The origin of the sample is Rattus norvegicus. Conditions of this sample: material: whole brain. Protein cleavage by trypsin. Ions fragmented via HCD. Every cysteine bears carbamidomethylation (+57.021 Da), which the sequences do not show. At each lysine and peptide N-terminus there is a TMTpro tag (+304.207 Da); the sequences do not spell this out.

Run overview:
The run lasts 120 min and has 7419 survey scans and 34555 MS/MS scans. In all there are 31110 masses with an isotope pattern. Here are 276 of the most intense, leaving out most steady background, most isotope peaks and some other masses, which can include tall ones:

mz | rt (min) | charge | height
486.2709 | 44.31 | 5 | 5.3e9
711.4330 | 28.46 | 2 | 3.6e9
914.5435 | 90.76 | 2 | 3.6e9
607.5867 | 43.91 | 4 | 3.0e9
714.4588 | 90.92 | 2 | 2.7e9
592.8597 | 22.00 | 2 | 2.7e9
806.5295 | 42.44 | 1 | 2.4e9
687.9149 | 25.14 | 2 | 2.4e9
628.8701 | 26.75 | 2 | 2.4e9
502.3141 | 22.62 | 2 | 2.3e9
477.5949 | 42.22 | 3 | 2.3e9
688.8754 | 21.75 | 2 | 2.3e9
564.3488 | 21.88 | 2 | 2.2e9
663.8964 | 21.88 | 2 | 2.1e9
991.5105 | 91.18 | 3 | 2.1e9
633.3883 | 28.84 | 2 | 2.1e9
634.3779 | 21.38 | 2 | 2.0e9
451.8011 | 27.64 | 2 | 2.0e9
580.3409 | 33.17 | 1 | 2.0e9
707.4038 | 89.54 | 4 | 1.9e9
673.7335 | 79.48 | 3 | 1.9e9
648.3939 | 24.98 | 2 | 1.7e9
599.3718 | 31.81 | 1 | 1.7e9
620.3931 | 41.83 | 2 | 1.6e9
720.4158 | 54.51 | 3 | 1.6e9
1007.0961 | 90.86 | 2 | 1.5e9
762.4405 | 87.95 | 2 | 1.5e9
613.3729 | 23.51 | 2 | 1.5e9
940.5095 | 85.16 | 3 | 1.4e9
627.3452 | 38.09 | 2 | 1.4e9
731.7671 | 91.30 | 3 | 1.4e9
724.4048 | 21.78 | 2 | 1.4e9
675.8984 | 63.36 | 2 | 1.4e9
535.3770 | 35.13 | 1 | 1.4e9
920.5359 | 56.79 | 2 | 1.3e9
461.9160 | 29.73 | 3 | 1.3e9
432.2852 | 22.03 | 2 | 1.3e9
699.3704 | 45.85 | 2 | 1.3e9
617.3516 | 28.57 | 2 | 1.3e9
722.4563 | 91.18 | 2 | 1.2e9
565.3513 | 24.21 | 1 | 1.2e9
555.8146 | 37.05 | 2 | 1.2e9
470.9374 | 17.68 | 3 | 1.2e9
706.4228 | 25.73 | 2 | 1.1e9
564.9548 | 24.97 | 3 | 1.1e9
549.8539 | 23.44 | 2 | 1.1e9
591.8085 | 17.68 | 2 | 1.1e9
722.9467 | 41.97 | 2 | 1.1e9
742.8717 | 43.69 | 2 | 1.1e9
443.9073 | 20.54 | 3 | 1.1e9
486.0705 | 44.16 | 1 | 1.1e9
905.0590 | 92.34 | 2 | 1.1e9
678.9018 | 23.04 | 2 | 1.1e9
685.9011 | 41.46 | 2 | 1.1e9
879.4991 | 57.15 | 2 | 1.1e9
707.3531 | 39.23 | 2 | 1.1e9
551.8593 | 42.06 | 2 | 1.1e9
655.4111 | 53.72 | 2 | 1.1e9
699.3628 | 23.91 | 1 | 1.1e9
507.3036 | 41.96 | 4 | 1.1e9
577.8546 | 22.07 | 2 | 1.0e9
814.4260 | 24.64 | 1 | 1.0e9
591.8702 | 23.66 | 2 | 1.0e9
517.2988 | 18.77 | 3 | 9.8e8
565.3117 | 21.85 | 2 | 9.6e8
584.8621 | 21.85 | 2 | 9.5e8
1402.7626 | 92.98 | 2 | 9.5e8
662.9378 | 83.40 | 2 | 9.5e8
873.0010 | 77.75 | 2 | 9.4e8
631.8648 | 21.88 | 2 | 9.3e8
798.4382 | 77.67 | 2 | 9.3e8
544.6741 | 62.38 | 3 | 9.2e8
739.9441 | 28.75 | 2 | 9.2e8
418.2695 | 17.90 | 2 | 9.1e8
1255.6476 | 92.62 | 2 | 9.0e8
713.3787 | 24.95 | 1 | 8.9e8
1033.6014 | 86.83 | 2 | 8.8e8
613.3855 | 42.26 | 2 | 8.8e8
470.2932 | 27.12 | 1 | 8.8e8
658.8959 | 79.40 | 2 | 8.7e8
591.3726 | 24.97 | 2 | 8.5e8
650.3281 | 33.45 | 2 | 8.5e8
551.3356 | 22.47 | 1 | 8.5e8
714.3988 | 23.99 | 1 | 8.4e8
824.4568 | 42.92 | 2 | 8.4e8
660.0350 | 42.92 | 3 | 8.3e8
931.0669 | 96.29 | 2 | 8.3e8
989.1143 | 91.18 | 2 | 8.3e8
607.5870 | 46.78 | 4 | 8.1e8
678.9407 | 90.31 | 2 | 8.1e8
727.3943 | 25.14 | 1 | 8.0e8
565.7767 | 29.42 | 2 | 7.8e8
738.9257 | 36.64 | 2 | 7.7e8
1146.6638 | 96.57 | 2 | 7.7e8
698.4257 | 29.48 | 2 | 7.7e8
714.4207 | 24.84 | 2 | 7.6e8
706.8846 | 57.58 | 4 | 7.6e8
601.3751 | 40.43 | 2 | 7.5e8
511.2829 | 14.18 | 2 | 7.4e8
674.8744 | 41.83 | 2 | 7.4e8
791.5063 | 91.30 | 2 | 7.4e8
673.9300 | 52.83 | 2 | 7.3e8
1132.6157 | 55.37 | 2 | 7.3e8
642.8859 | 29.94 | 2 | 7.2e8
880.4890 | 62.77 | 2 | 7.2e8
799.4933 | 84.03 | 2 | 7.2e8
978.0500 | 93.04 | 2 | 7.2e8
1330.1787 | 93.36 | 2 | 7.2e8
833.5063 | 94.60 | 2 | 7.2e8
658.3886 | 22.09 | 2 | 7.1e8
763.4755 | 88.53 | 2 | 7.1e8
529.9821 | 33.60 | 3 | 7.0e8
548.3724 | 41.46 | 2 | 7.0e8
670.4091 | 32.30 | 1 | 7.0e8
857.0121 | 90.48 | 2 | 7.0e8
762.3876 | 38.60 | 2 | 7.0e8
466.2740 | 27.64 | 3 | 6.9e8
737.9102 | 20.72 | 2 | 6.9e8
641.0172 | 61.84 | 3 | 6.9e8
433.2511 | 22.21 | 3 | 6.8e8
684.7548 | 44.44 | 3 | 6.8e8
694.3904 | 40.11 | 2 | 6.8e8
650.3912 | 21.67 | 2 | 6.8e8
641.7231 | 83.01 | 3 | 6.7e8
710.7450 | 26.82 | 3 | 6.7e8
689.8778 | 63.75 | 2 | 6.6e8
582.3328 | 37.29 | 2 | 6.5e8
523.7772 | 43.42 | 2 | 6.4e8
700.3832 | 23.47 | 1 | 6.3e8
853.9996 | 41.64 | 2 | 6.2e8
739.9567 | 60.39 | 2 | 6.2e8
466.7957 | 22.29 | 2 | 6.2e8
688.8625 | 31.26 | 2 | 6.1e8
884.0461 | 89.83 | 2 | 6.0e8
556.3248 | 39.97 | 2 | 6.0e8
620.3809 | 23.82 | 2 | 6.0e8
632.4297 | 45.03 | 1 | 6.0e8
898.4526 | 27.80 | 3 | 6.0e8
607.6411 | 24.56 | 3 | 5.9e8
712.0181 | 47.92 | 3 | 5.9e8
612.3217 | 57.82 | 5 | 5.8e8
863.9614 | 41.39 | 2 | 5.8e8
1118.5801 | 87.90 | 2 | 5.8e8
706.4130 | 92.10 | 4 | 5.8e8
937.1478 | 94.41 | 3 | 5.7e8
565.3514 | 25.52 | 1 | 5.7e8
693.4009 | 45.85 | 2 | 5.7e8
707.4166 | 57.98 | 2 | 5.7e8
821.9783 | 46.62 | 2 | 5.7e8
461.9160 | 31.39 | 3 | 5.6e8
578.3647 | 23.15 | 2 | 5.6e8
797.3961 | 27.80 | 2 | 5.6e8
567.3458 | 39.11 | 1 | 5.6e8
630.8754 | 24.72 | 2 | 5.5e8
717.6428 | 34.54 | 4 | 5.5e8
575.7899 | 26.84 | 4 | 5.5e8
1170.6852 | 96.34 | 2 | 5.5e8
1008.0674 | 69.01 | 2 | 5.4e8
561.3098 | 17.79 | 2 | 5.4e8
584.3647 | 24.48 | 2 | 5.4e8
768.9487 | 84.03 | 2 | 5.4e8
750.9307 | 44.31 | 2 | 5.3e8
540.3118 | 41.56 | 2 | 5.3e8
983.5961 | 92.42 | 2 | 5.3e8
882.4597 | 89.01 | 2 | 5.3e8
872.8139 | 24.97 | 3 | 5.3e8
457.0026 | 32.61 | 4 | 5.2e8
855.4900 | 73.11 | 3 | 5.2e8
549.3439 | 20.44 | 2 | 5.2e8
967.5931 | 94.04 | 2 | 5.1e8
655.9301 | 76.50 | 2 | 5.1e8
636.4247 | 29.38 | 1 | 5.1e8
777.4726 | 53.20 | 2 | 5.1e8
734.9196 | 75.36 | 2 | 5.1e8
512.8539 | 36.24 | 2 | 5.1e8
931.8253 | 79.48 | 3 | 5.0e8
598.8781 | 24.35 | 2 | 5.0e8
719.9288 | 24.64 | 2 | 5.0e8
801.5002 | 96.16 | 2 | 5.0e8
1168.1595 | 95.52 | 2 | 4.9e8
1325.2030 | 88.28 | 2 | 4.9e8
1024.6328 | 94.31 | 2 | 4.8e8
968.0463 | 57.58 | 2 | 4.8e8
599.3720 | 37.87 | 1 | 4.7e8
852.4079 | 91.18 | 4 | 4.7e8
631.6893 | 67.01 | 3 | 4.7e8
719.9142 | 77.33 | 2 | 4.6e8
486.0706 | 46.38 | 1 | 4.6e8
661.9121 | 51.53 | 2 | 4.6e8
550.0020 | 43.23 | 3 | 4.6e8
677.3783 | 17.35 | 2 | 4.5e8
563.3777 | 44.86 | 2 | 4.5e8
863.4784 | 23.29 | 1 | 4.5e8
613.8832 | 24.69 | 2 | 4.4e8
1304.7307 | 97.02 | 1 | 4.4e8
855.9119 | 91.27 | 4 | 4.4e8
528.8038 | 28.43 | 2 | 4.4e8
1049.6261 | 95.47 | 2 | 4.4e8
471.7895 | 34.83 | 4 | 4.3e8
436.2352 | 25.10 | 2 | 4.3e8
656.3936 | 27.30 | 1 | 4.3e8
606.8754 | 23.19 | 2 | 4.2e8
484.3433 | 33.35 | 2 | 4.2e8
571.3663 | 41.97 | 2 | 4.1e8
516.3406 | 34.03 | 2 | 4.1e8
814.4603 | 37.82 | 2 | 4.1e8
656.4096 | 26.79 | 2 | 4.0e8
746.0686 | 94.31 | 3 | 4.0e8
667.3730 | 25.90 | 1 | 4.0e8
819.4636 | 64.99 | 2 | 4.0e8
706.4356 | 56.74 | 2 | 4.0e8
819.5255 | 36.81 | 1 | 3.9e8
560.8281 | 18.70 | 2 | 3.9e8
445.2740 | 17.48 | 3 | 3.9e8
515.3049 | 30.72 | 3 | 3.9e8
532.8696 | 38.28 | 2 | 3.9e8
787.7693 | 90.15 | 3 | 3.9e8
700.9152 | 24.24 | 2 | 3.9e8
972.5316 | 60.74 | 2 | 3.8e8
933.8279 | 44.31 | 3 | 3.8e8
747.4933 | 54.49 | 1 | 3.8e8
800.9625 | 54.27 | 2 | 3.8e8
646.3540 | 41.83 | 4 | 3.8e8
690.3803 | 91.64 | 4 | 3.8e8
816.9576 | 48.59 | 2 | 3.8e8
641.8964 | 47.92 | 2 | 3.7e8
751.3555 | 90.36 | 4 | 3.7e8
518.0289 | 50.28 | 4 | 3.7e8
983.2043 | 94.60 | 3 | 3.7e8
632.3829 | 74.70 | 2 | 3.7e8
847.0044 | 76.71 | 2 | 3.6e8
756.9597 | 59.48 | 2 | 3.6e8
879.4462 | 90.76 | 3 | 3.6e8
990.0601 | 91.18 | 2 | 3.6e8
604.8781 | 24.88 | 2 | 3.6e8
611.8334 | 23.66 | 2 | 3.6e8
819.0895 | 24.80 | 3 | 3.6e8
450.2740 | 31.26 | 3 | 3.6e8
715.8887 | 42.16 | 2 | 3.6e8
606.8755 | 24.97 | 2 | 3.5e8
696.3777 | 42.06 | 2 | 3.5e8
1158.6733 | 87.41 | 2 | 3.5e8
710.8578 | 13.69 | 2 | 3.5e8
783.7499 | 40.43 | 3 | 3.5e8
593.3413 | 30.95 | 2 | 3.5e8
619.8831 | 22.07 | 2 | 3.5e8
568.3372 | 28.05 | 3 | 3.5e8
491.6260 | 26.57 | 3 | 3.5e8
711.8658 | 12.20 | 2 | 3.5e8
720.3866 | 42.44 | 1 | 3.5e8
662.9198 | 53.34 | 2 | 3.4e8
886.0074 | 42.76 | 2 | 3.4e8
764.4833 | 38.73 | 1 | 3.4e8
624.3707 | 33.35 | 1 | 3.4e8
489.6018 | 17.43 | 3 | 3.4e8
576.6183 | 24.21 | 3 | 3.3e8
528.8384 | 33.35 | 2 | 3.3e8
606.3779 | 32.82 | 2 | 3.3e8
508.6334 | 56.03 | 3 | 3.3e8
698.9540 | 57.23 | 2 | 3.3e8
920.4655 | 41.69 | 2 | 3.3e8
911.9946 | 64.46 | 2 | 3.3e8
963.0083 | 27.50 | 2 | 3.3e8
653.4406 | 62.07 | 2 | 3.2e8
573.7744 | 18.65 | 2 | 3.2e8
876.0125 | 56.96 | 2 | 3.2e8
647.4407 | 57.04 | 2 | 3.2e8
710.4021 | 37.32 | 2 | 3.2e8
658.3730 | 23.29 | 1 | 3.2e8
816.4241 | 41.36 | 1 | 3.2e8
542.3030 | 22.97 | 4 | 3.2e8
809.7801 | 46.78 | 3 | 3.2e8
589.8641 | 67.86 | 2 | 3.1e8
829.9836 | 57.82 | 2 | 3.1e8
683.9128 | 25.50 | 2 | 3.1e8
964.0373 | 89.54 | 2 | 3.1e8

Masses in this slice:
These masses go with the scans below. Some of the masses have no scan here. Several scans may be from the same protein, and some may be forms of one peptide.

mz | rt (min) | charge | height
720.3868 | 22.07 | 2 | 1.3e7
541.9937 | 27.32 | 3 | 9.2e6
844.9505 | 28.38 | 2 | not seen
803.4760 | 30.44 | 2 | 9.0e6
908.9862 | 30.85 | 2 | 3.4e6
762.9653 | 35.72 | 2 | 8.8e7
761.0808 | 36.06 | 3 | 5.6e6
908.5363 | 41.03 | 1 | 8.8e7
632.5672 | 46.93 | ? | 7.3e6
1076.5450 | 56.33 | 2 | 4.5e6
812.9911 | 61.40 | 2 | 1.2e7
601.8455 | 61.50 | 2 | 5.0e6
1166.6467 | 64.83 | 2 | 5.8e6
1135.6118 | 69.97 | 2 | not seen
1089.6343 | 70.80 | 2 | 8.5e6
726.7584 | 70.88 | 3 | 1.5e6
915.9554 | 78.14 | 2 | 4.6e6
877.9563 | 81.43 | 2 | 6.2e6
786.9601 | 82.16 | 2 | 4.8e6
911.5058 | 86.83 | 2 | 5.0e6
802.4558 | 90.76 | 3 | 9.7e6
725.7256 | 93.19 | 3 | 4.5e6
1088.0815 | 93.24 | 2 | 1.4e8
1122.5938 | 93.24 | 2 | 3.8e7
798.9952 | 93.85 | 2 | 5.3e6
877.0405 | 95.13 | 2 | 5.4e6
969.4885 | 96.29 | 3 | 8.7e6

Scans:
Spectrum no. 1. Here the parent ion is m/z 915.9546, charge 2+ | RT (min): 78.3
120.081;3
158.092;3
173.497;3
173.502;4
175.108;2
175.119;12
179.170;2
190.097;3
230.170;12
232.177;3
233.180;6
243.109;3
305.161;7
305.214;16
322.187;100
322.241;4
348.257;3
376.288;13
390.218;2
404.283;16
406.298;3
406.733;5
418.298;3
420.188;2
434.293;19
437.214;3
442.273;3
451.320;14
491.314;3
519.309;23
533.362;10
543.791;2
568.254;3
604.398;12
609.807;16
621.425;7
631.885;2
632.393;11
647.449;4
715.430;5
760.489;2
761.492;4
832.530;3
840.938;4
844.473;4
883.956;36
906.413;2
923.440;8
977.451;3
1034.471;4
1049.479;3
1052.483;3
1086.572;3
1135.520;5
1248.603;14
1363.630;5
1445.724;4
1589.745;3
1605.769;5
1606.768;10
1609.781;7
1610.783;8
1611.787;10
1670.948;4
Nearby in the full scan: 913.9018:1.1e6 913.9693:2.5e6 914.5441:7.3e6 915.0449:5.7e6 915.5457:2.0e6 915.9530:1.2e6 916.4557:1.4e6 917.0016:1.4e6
Best candidate: VDIM(+15.99)ENQIMDFR [0.99]
From: Glutathione S-transferase Mu 5 (Gstm5, Q9Z1B2)
Ion assignments:
immonium F	120.081
y1-NH3	158.092
y1	175.119
internal-NQ	243.109
y2-NH3	305.161
cleaved tag	305.214
y2	322.187
a1	376.288
b1	404.283
y3-NH3	420.188
y3	437.214
a2	491.314
b2	519.309
y4	568.254
a3	604.398
b3	632.393
b4-CH4SO	715.430
b5-CH4SO	844.473
prec-CH4SO++	883.956
y7-NH3	906.413
y7	923.440
y8-H2O	1034.471
y8	1052.483
b7-CH4SO	1086.572
y9-CH4SO	1135.520
y10-CH4SO	1248.603
y11-CH4SO	1363.630
b10-CH4SO	1445.724

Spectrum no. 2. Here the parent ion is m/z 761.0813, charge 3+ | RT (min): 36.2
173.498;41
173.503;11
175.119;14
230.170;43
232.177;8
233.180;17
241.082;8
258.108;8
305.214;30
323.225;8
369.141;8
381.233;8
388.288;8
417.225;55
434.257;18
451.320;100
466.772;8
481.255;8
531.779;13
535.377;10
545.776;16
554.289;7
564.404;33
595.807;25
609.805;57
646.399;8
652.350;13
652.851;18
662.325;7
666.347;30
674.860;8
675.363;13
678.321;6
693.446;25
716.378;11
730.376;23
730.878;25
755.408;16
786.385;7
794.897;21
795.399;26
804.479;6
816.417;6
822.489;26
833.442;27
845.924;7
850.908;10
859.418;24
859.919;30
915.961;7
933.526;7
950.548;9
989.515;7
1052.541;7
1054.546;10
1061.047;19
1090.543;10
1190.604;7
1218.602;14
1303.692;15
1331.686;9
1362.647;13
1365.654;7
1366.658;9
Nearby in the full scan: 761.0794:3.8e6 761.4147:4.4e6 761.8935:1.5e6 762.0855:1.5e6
Best candidate: QREDQEQLQEEIK [0.99]
From: A-kinase anchoring protein 9 (Akap9, A0A0G2K548)
Ion assignments:
internal-QE	258.108
cleaved tag	305.214
b4++	417.225
y1	451.320
y5-H2O++	466.772
b5++	481.255
b6++	545.776
y2	564.404
b7++	609.805
b8++	666.347
y3	693.446
b9++	730.376
b9++ isotope	730.878
prec-NH3+++	755.408
b10-NH3++	786.385
b10++	794.897
b10++ isotope	795.399
y4-H2O	804.479
b4-NH3	816.417
y4	822.489
b4	833.442
b11-NH3++	850.908
b11++	859.418
b11++ isotope	859.919
b12++	915.961
y5-NH3	933.526
y5	950.548
b6	1090.543
a7	1190.604
b7	1218.602
a8	1303.692
b8	1331.686

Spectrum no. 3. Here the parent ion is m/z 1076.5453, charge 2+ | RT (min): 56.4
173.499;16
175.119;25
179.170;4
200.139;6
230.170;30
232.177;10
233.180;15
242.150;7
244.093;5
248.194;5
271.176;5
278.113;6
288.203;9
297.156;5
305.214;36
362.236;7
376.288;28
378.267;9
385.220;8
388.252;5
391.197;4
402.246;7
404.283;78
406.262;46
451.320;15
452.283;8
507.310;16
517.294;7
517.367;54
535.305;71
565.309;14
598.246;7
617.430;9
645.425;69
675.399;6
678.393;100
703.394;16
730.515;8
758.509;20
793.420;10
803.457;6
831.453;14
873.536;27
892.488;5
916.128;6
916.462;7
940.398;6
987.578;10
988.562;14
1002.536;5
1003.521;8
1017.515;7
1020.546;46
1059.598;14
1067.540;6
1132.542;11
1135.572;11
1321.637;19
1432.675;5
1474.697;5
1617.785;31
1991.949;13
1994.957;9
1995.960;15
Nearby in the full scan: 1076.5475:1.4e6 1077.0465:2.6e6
Best candidate: TEPAQGEDQVDIYNLR [0.99]
From: SH3 and PX domain-containing protein 2B (Sh3pxd2b, M0RCP2)
Ion assignments:
y1	175.119
internal-DQ	244.093
y2-NH3	271.176
internal-YN	278.113
y2	288.203
internal-PAQ	297.156
cleaved tag	305.214
a1	378.267
y3-NH3	385.220
internal-IYN	391.197
y3	402.246
b1	406.262
a2	507.310
b2-H2O	517.294
b2	535.305
y4	565.309
internal-PAQGED	598.246
a4	675.399
y5	678.393
b4	703.394
y6	793.420
a5	803.457
b5	831.453
y7	892.488
y8-H2O	1002.536
y8-NH3	1003.521
b7	1017.515
y8	1020.546
prec-H2O++	1067.540
b8	1132.542
y9	1135.572
y11	1321.637
y12-NH3	1432.675
b11	1474.697
y14	1617.785

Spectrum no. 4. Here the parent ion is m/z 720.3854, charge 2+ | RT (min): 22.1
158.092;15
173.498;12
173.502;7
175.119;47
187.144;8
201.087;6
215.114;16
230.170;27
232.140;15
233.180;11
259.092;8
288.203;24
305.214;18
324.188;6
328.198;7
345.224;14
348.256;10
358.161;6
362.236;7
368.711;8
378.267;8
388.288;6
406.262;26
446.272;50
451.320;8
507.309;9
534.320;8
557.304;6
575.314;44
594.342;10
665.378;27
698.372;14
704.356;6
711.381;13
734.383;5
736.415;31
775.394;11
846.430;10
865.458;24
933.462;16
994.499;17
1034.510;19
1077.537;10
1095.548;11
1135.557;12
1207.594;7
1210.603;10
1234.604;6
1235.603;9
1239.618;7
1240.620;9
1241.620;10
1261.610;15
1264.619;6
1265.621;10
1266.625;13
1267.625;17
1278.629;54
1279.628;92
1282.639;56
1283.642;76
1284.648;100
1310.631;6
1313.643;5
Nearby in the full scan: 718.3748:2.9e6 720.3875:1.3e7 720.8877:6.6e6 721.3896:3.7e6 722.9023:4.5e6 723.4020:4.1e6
Best candidate: TTSAAEETIGR [0.99]
From: A-kinase anchoring protein 9 (Akap9, A0A0G2K548)
Ion assignments:
y1-NH3	158.092
y1	175.119
y2-NH3	215.114
y2	232.140
cleaved tag	305.214
y3-NH3	328.198
y3	345.224
a1	378.267
b1	406.262
y4	446.272
b2	507.309
y5-H2O	557.304
y5	575.314
b3	594.342
b4	665.378
y6	704.356
prec-H2O++	711.381
b5	736.415
y7	775.394
y8	846.430
b6	865.458
y9	933.462
b7	994.499
y10	1034.510
b8-H2O	1077.537
b8	1095.548

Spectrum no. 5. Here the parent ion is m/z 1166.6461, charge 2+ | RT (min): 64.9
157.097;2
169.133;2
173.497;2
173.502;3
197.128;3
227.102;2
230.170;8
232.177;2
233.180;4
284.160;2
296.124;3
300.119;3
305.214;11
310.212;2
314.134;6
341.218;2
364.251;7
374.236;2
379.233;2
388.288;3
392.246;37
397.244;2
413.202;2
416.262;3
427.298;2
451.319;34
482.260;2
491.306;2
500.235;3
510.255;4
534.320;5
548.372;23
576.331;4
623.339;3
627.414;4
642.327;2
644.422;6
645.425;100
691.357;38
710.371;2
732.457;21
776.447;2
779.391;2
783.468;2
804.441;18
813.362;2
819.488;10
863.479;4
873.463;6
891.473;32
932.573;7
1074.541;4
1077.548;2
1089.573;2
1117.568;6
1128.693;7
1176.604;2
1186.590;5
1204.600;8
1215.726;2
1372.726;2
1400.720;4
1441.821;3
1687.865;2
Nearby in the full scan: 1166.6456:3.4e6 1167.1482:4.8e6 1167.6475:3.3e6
Best candidate: SPSDLSPESPVLSSPPK [0.99]
From: Stathmin-3 (Stmn3, Q9JHU6)
Ion assignments:
internal-PV-CO	169.133
internal-PV	197.128
internal-PE	227.102
internal-SPV	284.160
internal-SPE-H2O	296.124
internal-PSD	300.119
cleaved tag	305.214
internal-PVL	310.212
internal-SPE	314.134
a1	364.251
b1	392.246
internal-SPVL	397.244
internal-PSDL	413.202
y1	451.319
internal-PSDLS	500.235
internal-PESPV	510.255
y2	548.372
b3	576.331
internal-PESPVL	623.339
y3-H2O	627.414
y3	645.425
b4	691.357
y4	732.457
a5	776.447
b5	804.441
y5	819.488
a6	863.479
b6-H2O	873.463
b6	891.473
y6	932.573
a8	1089.573
b8	1117.568
y8	1128.693
a9	1176.604
b9-H2O	1186.590
b9	1204.600
y9	1215.726
a11	1372.726
b11	1400.720
y11	1441.821
b14	1687.865

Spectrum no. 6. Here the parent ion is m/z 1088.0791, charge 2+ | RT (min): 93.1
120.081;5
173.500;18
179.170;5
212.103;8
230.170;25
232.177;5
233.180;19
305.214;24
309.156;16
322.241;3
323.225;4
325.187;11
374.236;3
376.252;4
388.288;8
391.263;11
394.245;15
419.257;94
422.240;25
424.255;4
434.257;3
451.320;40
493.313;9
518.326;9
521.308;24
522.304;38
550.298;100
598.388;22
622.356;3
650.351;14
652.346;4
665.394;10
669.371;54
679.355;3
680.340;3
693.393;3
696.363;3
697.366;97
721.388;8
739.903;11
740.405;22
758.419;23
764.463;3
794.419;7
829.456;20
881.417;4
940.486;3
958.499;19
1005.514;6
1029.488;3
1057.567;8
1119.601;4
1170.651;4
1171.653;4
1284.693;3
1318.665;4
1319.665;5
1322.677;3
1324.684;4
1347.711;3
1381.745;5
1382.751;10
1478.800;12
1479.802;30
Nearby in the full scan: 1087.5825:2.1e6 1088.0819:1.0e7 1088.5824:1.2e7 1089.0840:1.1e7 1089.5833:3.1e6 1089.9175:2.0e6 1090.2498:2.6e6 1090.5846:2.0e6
Best candidate: NMFPPNLVEACFK [0.99]
From: Excitatory amino acid transporter 1 (Slc1a3, P24942) (or a close relative)
Ion assignments:
immonium F	120.081
internal-PN	212.103
cleaved tag	305.214
internal-PPN	309.156
internal-PNL	325.187
a1	391.263
b1	419.257
internal-PPNL	422.240
internal-PNLV	424.255
y1	451.320
internal-PPNLV	521.308
a2	522.304
b2	550.298
y2	598.388
internal-PPNLVE	650.351
a3	669.371
b3-H2O	679.355
b3-NH3	680.340
b3	697.366
y10++	739.903
y3-H2O	740.405
y3	758.419
b4	794.419
y4	829.456
y5-H2O	940.486
y5	958.499
b6	1005.514
y6	1057.567
y7	1170.651
y7 isotope	1171.653
y8	1284.693
y9	1381.745
y10	1478.800

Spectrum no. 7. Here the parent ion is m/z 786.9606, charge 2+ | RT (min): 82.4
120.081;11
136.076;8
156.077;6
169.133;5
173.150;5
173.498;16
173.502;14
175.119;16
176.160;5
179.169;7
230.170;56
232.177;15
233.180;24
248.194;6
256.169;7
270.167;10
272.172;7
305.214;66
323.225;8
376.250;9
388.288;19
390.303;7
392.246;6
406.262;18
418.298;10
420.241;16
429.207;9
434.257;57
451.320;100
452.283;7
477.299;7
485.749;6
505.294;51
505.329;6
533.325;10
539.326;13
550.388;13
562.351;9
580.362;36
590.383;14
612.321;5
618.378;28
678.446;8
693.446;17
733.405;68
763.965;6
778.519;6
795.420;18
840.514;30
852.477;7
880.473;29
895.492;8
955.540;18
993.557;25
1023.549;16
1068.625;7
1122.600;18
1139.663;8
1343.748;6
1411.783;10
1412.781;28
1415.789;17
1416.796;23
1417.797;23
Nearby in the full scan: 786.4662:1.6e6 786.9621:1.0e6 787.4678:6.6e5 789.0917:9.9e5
Best candidate: EAIDFLEK [0.99]
From: Mitogen-activated protein kinase 4 (Mapk4, Q63454)
Ion assignments:
immonium F	120.081
cleaved tag	305.214
a1	406.262
b1	434.257
y1	451.320
a2	477.299
b2	505.294
y2-H2O	562.351
y2	580.362
a3	590.383
b3	618.378
y3	693.446
b4	733.405
y4	840.514
a5	852.477
b5	880.473
y5	955.540
b6	993.557
y6	1068.625
b7	1122.600
y7	1139.663

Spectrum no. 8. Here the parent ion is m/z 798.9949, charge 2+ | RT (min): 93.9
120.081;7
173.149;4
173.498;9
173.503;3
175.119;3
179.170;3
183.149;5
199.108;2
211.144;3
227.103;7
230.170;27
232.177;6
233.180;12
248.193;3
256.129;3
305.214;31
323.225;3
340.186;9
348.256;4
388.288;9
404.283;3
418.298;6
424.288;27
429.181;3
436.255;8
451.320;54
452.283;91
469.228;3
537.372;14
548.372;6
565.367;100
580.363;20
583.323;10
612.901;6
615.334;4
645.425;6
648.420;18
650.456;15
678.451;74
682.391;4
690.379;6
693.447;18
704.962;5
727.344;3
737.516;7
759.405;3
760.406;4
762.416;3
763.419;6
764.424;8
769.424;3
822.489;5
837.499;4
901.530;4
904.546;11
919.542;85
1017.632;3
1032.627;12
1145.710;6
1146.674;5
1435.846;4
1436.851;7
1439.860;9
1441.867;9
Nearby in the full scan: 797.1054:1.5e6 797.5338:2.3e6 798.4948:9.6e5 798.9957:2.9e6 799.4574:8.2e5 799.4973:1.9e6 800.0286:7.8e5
Best candidate: FLLPELEK [0.99]
From: FYVE, RhoGEF and PH domain-containing protein 1 (Fgd1, A0A8I5ZMG2)
Ion assignments:
immonium F	120.081
internal-LP-CO	183.149
internal-PE-CO	199.108
internal-LP	211.144
internal-PE	227.103
cleaved tag	305.214
internal-LPE	340.186
a1	424.288
y1	451.320
b1	452.283
internal-PELE	469.228
a2	537.372
b2	565.367
y2	580.363
a3	650.456
b3	678.451
y3	693.447
y4	822.489
y5-H2O	901.530
b5	904.546
y5	919.542
b6	1017.632
y6	1032.627
y7	1145.710
b7	1146.674

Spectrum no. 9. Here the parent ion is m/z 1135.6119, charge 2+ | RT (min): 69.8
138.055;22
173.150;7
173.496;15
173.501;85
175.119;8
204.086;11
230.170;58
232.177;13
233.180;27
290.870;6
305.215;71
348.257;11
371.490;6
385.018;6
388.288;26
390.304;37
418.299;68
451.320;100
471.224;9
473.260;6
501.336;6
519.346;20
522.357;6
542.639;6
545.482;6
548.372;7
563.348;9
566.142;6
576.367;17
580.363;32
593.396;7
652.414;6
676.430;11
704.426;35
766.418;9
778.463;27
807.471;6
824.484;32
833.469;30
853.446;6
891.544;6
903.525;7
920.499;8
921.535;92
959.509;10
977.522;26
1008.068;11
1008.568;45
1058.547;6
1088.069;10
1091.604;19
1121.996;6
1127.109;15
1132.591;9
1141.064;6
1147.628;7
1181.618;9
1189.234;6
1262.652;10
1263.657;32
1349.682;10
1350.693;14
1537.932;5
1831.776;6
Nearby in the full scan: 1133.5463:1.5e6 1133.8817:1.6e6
Best candidate: LTGQESGLGDSPPFEK [0.99]
From: Poly(ADP-ribose) glycohydrolase (Parg, Q9QYM2)
Ion assignments:
cleaved tag	305.215
a1	390.304
b1	418.299
y1	451.320
internal-PPFE	471.224
b2-H2O	501.336
b2	519.346
a3	548.372
b3	576.367
y2	580.363
a4	676.430
b4	704.426
y4	824.484
b5	833.469
y5-H2O	903.525
b6	920.499
y5	921.535
b7-H2O	959.509
b7	977.522
y6	1008.568
b9	1147.628
b10	1262.652
b11	1349.682
b11 isotope	1350.693

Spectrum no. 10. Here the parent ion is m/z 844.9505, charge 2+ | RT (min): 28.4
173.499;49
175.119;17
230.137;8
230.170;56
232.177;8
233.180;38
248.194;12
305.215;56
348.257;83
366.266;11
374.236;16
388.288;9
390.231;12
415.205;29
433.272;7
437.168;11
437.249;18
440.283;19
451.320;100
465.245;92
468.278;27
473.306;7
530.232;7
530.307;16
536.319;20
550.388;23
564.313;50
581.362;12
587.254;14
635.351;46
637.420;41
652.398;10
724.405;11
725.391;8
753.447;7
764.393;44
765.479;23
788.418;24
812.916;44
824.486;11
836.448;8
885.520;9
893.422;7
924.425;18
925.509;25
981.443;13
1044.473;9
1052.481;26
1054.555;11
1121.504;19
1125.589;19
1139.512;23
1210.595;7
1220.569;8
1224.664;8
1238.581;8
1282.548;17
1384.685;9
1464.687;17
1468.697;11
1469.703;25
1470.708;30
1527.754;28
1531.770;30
Best candidate: CVAECGASVK [0.99]
From: Multiple domain complement regulator 1 (Csmd1, Q45NC2)
Ion assignments:
cleaved tag	305.215
y5-H2O++	374.236
a1	437.249
y1	451.320
b1	465.245
a2	536.319
y2	550.388
b2	564.313
b3	635.351
y3	637.420
b4	764.393
y5	765.479
b5	924.425
y6	925.509
b6	981.443
b7	1052.481
y7	1054.555
b8-H2O	1121.504
y8	1125.589
b8	1139.512
a9	1210.595
b9-H2O	1220.569
y9	1224.664
b9	1238.581

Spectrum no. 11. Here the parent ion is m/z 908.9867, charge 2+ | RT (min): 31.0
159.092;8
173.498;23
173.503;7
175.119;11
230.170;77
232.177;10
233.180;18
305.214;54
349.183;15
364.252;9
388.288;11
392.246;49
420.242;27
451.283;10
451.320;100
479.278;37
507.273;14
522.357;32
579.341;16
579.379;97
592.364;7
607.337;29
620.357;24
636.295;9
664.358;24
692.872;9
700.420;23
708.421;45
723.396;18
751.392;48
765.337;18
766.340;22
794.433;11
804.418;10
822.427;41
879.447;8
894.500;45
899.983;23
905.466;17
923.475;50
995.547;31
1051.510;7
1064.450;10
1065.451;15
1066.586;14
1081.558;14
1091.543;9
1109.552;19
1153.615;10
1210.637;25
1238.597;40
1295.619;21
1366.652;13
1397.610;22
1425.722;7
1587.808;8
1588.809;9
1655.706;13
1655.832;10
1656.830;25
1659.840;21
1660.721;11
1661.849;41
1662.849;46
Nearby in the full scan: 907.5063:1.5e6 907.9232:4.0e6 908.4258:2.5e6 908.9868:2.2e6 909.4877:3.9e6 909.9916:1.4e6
Best candidate: SSQGSATWEGAK [0.99]
From: RING-type E3 ubiquitin transferase (Dzip3, D4A1V8)
Ion assignments:
immonium W	159.092
cleaved tag	305.214
a1	364.252
b1	392.246
a2	451.283
y1	451.320
b2	479.278
y2	522.357
a3	579.341
y3	579.379
b3	607.337
b4	664.358
y4	708.421
a5	723.396
b5	751.392
a6	794.433
b6-H2O	804.418
b6	822.427
y5	894.500
prec-H2O++	899.983
b7-H2O	905.466
b7	923.475
y6	995.547
y7	1066.586
a8	1081.558
b8-H2O	1091.543
b8	1109.552
y8	1153.615
y9	1210.637
b9	1238.597
b10	1295.619
b11	1366.652
y11	1425.722
Probably mixed in: DSLMPSDEASESSR, 2+, precursor 907.92. Ions: y1 175.119, y3 349.183, b2 507.273, b3 620.357, y6 636.295, y7 765.337, y10 1064.450

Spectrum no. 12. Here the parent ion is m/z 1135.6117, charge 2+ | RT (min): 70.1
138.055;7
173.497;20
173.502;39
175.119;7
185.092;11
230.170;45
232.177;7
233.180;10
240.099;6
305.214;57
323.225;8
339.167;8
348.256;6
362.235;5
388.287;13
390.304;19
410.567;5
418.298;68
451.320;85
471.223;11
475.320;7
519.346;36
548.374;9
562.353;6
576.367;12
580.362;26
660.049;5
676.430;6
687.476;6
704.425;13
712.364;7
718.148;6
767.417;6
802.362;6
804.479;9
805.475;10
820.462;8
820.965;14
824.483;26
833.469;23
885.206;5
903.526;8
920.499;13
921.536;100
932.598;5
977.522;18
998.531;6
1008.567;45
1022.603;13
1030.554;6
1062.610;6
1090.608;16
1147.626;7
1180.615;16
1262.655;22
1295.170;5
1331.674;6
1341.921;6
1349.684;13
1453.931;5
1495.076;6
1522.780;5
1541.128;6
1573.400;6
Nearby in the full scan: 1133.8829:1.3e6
The same precursor as scan 9 and at about the same time. Shared peaks include that scan's b9, b10, b11, y1, y2, y4, y5 and y6.
Best candidate: LTGQESGLGDSPPFEK [0.99]
From: Poly(ADP-ribose) glycohydrolase (Parg, Q9QYM2)
Ion assignments:
internal-SP	185.092
cleaved tag	305.214
a1	390.304
b1	418.298
y1	451.320
internal-PPFE	471.223
b2	519.346
a3	548.374
y2-H2O	562.353
b3	576.367
y2	580.362
a4	676.430
b4	704.425
a5	805.475
y4	824.483
b5	833.469
y5-H2O	903.526
b6	920.499
y5	921.536
b7	977.522
y6	1008.567
a8	1062.610
b8	1090.608
b9	1147.626
y8	1180.615
b10	1262.655
b11-H2O	1331.674
b11	1349.684

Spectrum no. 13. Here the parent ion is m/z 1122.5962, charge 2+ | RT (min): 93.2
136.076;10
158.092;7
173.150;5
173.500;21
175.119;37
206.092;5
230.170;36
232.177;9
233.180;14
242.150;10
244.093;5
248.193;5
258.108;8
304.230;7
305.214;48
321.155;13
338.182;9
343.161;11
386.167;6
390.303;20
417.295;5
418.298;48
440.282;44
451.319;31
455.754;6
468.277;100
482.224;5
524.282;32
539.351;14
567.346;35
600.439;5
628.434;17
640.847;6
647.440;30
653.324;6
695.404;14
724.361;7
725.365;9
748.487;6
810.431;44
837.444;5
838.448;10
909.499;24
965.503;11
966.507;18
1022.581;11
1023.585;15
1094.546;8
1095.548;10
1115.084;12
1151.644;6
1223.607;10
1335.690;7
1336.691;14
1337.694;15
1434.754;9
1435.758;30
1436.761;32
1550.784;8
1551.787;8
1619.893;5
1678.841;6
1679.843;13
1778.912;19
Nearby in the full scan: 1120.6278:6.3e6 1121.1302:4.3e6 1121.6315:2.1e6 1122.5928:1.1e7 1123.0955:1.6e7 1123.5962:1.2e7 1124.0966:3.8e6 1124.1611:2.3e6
Best candidate: YVQDVLQEQLAESVYR [0.99]
From: Nitric oxide synthase 1 (Nos1, P29476)
Ion assignments:
immonium Y	136.076
y1-NH3	158.092
y1	175.119
internal-LQ	242.150
internal-QD	244.093
internal-QE	258.108
cleaved tag	305.214
y2-NH3	321.155
y2	338.182
internal-VQD	343.161
internal-QEQ	386.167
a1	440.282
b1	468.277
y4	524.282
a2	539.351
b2	567.346
y5	653.324
b3	695.404
y6	724.361
b4	810.431
y7	837.444
b5	909.499
y8	965.503
b6	1022.581
y9	1094.546
y9 isotope	1095.548
y11	1335.690
y12	1434.754

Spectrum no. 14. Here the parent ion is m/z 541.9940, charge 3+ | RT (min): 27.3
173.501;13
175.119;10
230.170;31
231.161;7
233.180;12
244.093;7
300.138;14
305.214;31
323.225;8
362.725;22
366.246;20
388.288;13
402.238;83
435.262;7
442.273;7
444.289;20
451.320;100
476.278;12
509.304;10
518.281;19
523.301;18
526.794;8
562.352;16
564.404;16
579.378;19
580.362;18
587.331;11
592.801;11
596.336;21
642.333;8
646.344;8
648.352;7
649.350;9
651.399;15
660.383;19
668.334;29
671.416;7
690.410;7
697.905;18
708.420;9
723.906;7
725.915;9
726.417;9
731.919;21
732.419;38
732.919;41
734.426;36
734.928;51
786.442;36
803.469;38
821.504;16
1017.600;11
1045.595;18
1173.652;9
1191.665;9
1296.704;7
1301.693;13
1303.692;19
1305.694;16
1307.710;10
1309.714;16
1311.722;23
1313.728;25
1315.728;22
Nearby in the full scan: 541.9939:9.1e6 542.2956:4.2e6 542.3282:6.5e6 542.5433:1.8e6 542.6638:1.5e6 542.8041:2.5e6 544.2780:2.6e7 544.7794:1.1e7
Best candidate: RVQDLEQK [0.99]
From: Signal transducer and activator of transcription 3 (Stat3, P52631)
Ion assignments:
b1++	231.161
cleaved tag	305.214
b4++	402.238
y1	451.320
b6++	523.301
y2-NH3	562.352
y2	579.378
b7++	587.331
b3-NH3	671.416
y3-H2O	690.410
y3	708.420
b4-NH3	786.442
b4	803.469
y4	821.504
a6	1017.600
b6	1045.595
b7	1173.652

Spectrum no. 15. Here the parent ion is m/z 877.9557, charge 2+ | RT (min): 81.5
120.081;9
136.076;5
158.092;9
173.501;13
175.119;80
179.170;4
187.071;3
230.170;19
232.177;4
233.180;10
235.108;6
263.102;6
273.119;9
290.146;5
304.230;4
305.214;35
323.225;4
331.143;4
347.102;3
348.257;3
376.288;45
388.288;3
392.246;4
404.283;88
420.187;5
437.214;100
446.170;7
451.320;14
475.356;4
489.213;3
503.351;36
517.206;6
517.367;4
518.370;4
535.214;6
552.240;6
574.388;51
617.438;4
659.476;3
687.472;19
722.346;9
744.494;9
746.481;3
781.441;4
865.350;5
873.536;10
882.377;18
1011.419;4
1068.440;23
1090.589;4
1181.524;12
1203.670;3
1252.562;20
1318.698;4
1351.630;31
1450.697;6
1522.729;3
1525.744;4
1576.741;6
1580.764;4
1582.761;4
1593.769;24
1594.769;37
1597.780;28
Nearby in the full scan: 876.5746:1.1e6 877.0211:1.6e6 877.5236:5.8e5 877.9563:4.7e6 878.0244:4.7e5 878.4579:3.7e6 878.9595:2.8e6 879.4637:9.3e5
Best candidate: VVAIGECGLDFDR [0.99]
From: Deoxyribonuclease TATDN1 (Tatdn1, A0A8I6AHP3)
Ion assignments:
immonium F	120.081
y1-NH3	158.092
y1	175.119
internal-GE	187.071
internal-DF-CO	235.108
internal-DF	263.102
y2-NH3	273.119
y2	290.146
cleaved tag	305.214
internal-CGL	331.143
internal-GEC	347.102
a1	376.288
b1	404.283
y3-NH3	420.187
y3	437.214
internal-CGLD	446.170
a2	475.356
b2	503.351
y4-NH3	535.214
y4	552.240
b3	574.388
a4	659.476
b4	687.472
y6	722.346
b5	744.494
y7-NH3	865.350
b6	873.536
y7	882.377
y8	1011.419
y9	1068.440
b8	1090.589
y10	1181.524
b9	1203.670
y11	1252.562
b10	1318.698
y12	1351.630

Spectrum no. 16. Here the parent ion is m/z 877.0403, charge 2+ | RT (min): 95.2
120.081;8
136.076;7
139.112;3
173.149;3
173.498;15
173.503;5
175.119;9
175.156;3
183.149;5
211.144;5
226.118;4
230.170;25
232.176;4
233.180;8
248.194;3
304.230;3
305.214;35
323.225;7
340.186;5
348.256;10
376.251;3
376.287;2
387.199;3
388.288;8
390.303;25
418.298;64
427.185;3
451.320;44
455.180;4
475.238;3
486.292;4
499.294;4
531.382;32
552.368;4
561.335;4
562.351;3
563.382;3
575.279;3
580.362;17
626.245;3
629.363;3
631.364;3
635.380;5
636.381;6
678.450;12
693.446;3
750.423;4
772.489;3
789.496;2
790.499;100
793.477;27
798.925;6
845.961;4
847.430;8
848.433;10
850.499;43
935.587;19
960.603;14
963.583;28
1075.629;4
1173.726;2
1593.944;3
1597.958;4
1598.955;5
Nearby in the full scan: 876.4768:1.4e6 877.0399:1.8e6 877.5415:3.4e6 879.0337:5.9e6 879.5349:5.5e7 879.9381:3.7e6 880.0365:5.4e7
Best candidate: ILFDGIPLEK [0.99]
From: Methylmalonyl-CoA mutase, mitochondrial (Mmut, D3ZKG1)
Ion assignments:
immonium F	120.081
internal-IP-CO	183.149
internal-IP	211.144
cleaved tag	305.214
internal-PLE	340.186
a1	390.303
b1	418.298
y1	451.320
b2	531.382
y2-H2O	562.351
y2	580.362
b3	678.450
y3	693.446
y4-H2O	772.489
y4	790.499
b4	793.477
b5	850.499
a6	935.587
y6	960.603
b6	963.583
y7	1075.629
b8	1173.726

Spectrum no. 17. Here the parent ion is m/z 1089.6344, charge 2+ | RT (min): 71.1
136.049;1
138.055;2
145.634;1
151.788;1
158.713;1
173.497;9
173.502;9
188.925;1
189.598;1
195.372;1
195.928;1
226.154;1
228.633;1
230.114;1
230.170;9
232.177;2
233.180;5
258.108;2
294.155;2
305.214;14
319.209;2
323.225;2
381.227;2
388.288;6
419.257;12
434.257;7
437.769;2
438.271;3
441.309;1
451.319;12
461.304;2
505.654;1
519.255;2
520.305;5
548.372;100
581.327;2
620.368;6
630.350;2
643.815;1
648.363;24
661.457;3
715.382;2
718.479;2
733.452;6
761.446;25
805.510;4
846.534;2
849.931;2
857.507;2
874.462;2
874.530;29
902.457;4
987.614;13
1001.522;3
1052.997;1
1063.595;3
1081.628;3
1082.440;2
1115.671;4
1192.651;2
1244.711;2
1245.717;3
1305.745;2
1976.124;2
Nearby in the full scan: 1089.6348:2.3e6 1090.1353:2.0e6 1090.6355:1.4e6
Best candidate: NTQIIIQEESGIPK [0.99]
From: Methylmalonyl-CoA mutase, mitochondrial (Mmut, D3ZKG1)
Ion assignments:
internal-TQ	230.114
internal-QE	258.108
cleaved tag	305.214
b1	419.257
y1	451.319
b2	520.305
y2	548.372
a3	620.368
b3-H2O	630.350
b3	648.363
y3	661.457
y4	718.479
a4	733.452
b4	761.446
y5	805.510
a5	846.534
b5-NH3	857.507
b5	874.530
b6	987.614
y7	1063.595
b7	1115.671
b8	1244.711
b8 isotope	1245.717

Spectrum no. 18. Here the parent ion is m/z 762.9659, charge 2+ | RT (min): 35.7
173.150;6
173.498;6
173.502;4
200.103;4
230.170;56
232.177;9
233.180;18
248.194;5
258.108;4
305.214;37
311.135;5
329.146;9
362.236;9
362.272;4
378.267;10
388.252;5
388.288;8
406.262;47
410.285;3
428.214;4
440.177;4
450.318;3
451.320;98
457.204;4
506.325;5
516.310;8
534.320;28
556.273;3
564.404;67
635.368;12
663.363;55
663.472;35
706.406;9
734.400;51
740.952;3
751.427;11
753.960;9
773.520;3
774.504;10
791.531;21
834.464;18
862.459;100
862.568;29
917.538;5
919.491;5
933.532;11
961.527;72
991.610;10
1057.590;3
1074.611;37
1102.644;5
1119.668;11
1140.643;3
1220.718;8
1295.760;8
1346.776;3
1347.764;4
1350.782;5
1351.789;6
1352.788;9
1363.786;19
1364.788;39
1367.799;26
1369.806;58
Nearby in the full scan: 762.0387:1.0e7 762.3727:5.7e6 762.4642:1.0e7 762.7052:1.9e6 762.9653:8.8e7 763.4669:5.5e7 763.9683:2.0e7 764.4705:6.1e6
Best candidate: TQEAQVLK [0.99]
From: Stathmin-3 (Stmn3, Q9JHU6)
Ion assignments:
internal-AQ	200.103
internal-QE	258.108
cleaved tag	305.214
internal-QEA-H2O	311.135
internal-QEA	329.146
a1	378.267
b1	406.262
internal-EAQV	428.214
y1	451.320
internal-QEAQ	457.204
a2	506.325
b2-H2O	516.310
b2	534.320
y2	564.404
a3	635.368
b3	663.363
y3	663.472
a4	706.406
b4	734.400
prec-H2O++	753.960
y4-H2O	773.520
y4-NH3	774.504
y4	791.531
a5	834.464
b5	862.459
y5	862.568
a6	933.532
b6	961.527
y6	991.610
b7-NH3	1057.590
b7	1074.611
y7-NH3	1102.644
y7	1119.668

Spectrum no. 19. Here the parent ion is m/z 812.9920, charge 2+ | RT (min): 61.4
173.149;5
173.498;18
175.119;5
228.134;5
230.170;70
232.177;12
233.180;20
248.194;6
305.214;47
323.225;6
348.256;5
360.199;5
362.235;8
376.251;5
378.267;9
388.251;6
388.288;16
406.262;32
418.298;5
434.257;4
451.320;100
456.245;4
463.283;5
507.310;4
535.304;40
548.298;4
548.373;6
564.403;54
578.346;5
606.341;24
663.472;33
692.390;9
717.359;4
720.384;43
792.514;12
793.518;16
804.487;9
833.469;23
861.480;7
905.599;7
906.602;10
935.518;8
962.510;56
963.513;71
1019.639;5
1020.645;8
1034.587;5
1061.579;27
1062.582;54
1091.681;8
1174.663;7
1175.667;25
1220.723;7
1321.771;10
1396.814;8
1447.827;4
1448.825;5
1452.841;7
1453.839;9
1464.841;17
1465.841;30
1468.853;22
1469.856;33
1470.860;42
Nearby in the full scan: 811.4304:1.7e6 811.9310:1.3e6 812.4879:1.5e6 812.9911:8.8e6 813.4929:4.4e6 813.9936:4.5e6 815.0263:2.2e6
Best candidate: TEANLEVLK [0.99]
From: Deoxyribonuclease TATDN1 (Tatdn1, A0A8I6AHP3)
Ion assignments:
internal-NL	228.134
cleaved tag	305.214
a1	378.267
y4-NH3++	388.251
b1	406.262
y1	451.320
internal-NLEV	456.245
a2	507.310
b2	535.304
y2	564.403
a3	578.346
b3	606.341
y3	663.472
a4	692.390
b4	720.384
y4	792.514
b5	833.469
y5	905.599
b6	962.510
y6	1019.639
b7	1061.579
b8	1174.663

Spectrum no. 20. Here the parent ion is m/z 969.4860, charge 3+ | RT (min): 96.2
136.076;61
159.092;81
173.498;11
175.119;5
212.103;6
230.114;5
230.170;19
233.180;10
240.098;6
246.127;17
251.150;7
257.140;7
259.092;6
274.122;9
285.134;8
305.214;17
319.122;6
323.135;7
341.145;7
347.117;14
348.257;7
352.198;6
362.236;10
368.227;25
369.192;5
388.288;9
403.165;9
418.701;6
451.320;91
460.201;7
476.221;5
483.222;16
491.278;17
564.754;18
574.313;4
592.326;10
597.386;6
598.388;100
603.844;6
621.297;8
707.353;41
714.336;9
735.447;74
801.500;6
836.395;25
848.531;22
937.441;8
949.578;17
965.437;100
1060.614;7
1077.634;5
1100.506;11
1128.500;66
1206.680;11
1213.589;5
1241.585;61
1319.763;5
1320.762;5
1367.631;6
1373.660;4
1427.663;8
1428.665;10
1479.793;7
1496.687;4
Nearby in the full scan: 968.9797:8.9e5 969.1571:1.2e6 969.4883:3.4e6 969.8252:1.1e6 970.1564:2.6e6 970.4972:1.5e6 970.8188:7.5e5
Best candidate: GETDEEYLWCIEQTLHFK [0.99]
From: Adenosylhomocysteinase (Ahcy, P10760)
Ion assignments:
immonium Y	136.076
immonium W	159.092
internal-QT-H2O	212.103
internal-QT	230.114
internal-CI-CO	246.127
internal-LH	251.150
internal-HF-CO	257.140
internal-EE	259.092
internal-CI	274.122
internal-HF	285.134
cleaved tag	305.214
internal-WC-CO	319.122
internal-WC	347.117
internal-TLH	352.198
b1	362.236
y3++	368.227
internal-CIE	403.165
y1	451.320
internal-LWC	460.201
b2	491.278
b3-H2O	574.313
b3	592.326
y2	598.388
y7++	603.844
b4	707.353
y3	735.447
b5	836.395
y4	848.531
a6	937.441
y5	949.578
b6	965.437
y6-NH3	1060.614
y6	1077.634
a7	1100.506
b7	1128.500
y7	1206.680
a8	1213.589
b8	1241.585
y8	1319.763
y8 isotope	1320.762
b9	1427.663
b9 isotope	1428.665
y9	1479.793

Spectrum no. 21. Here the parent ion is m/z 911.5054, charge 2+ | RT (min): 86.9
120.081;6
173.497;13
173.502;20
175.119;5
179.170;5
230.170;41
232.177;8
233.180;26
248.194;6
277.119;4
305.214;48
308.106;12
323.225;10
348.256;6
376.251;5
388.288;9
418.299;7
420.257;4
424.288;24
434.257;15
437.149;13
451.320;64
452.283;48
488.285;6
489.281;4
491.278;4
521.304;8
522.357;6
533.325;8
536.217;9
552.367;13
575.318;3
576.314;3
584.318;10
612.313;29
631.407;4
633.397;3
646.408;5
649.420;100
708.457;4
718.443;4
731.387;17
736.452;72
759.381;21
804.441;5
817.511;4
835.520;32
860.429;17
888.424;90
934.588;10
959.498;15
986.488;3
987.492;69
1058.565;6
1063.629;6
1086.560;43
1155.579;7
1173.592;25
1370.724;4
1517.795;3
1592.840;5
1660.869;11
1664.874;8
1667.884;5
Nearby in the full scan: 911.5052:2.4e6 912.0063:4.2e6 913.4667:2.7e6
Best candidate: FCFEVVSPTK [0.99]
From: Arf-GAP with coiled-coil, ANK repeat and PH domain-containing protein 2 (Acap2, Q5FVC7)
Ion assignments:
immonium F	120.081
internal-FE	277.119
cleaved tag	305.214
internal-CF	308.106
a1	424.288
internal-CFE	437.149
y1	451.320
b1	452.283
internal-CFEV	536.217
y2	552.367
a2	584.318
b2	612.313
y3-H2O	631.407
y3	649.420
y4-H2O	718.443
a3	731.387
y4	736.452
b3	759.381
y5-H2O	817.511
y5	835.520
a4	860.429
b4	888.424
y6	934.588
a5	959.498
b5	987.492
a6	1058.565
y7	1063.629
b6	1086.560
b7-H2O	1155.579
b7	1173.592
y9	1370.724

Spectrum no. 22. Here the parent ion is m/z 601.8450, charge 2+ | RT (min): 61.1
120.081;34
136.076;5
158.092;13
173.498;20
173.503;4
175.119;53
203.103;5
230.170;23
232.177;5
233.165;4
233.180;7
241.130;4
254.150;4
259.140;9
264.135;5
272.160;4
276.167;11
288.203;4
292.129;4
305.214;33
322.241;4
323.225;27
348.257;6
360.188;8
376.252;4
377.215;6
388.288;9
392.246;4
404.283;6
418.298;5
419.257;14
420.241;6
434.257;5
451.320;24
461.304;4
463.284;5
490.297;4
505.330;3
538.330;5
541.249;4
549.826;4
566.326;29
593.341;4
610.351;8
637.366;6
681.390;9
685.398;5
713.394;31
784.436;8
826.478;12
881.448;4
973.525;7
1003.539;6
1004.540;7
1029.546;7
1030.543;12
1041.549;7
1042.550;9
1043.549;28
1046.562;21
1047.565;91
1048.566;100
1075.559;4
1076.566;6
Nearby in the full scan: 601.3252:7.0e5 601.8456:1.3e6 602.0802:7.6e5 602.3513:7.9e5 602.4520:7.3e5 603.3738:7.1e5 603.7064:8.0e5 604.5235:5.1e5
Best candidate: NFFLTTR [0.99]
From: Calpain-2 catalytic subunit (Capn2, Q07009)
Ion assignments:
immonium F	120.081
y1-NH3	158.092
y1	175.119
y2-NH3	259.140
y2	276.167
cleaved tag	305.214
y3-NH3	360.188
y3	377.215
b1	419.257
y4	490.297
a2	538.330
b2	566.326
y5	637.366
a3	685.398
b3	713.394
y6	784.436
b4	826.478

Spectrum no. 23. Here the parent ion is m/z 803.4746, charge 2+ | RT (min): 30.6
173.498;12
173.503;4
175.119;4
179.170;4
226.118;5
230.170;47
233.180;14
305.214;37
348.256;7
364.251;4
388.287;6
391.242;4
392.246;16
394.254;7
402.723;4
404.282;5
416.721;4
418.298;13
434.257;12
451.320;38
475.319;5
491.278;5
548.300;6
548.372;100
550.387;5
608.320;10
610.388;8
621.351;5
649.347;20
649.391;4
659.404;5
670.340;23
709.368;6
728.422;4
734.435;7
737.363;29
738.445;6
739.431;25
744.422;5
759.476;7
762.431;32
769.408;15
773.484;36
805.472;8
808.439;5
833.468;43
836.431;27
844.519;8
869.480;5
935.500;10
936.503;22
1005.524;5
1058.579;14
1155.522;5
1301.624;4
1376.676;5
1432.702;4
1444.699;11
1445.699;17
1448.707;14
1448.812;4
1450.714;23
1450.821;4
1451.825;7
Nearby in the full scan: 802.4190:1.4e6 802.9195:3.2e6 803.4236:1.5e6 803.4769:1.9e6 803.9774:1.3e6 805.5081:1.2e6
Best candidate: EGGTLAPQPK [0.99]
From: Inactive rhomboid protein 1 (Rhbdf1, Q499S9)
Ion assignments:
cleaved tag	305.214
b1	434.257
y1	451.320
b2	491.278
b3	548.300
y2	548.372
a4	621.351
b4	649.347
y3-NH3	659.404
a5	734.435
b5-H2O	744.422
b5	762.431
y4	773.484
a6	805.472
b6	833.468
y5	844.519
b8	1058.579

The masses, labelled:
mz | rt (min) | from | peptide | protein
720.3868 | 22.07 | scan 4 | TTSAAEETIGR | Akap9
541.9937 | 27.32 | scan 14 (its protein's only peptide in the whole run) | RVQDLEQK | Stat3 (rests on one peptide)
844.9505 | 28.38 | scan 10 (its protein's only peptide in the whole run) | CVAECGASVK | Csmd1 (rests on one peptide)
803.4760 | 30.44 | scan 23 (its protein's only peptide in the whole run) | EGGTLAPQPK | Rhbdf1 (rests on one peptide)
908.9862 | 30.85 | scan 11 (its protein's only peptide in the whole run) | SSQGSATWEGAK | Dzip3 (rests on one peptide)
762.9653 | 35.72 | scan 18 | TQEAQVLK | Stmn3
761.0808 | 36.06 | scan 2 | QREDQEQLQEEIK | Akap9
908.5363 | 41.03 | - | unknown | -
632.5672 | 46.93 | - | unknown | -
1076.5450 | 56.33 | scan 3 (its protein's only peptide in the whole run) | TEPAQGEDQVDIYNLR | Sh3pxd2b (rests on one peptide)
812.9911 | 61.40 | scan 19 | TEANLEVLK | Tatdn1
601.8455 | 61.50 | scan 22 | NFFLTTR | Capn2
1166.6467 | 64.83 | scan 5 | SPSDLSPESPVLSSPPK | Stmn3
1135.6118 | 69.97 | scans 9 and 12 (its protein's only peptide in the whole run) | LTGQESGLGDSPPFEK | Parg (rests on one peptide)
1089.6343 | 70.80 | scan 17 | NTQIIIQEESGIPK | Mmut
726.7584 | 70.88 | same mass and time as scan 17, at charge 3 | NTQIIIQEESGIPK | Mmut
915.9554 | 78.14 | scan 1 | VDIM(+15.99)ENQIMDFR | Gstm5
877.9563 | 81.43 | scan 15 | VVAIGECGLDFDR | Tatdn1
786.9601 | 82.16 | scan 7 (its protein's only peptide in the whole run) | EAIDFLEK | Mapk4 (rests on one peptide)
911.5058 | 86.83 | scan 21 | FCFEVVSPTK | Acap2
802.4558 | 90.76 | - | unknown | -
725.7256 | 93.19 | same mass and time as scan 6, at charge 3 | NMFPPNLVEACFK | Slc1a3 (or a close relative)
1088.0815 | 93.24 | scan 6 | NMFPPNLVEACFK | Slc1a3 (or a close relative)
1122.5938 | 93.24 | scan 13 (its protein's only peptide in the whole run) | YVQDVLQEQLAESVYR | Nos1 (rests on one peptide)
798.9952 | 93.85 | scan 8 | FLLPELEK | Fgd1
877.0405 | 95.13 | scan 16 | ILFDGIPLEK | Mmut
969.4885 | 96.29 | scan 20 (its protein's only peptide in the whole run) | GETDEEYLWCIEQTLHFK | Ahcy (rests on one peptide)

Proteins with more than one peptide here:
- Scans 2 and 4: 2 peptides of A-kinase anchoring protein 9 (Akap9, A0A0G2K548). These scans cover residues 1572-1584 and 1694-1704 of its 3847 residues.
- Scans 5 and 18: 2 peptides of Stathmin-3 (Stmn3, Q9JHU6). These scans cover residues 60-76 and 98-105 of its 180 residues.
- Scans 15 and 19: 2 peptides of Deoxyribonuclease TATDN1 (Tatdn1, A0A8I6AHP3). These scans cover residues 107-119 and 202-210 of its 295 residues.
- Scans 16 and 17: 2 peptides of Methylmalonyl-CoA mutase, mitochondrial (Mmut, D3ZKG1). These scans cover residues 255-264 and 490-503 of its 833 residues.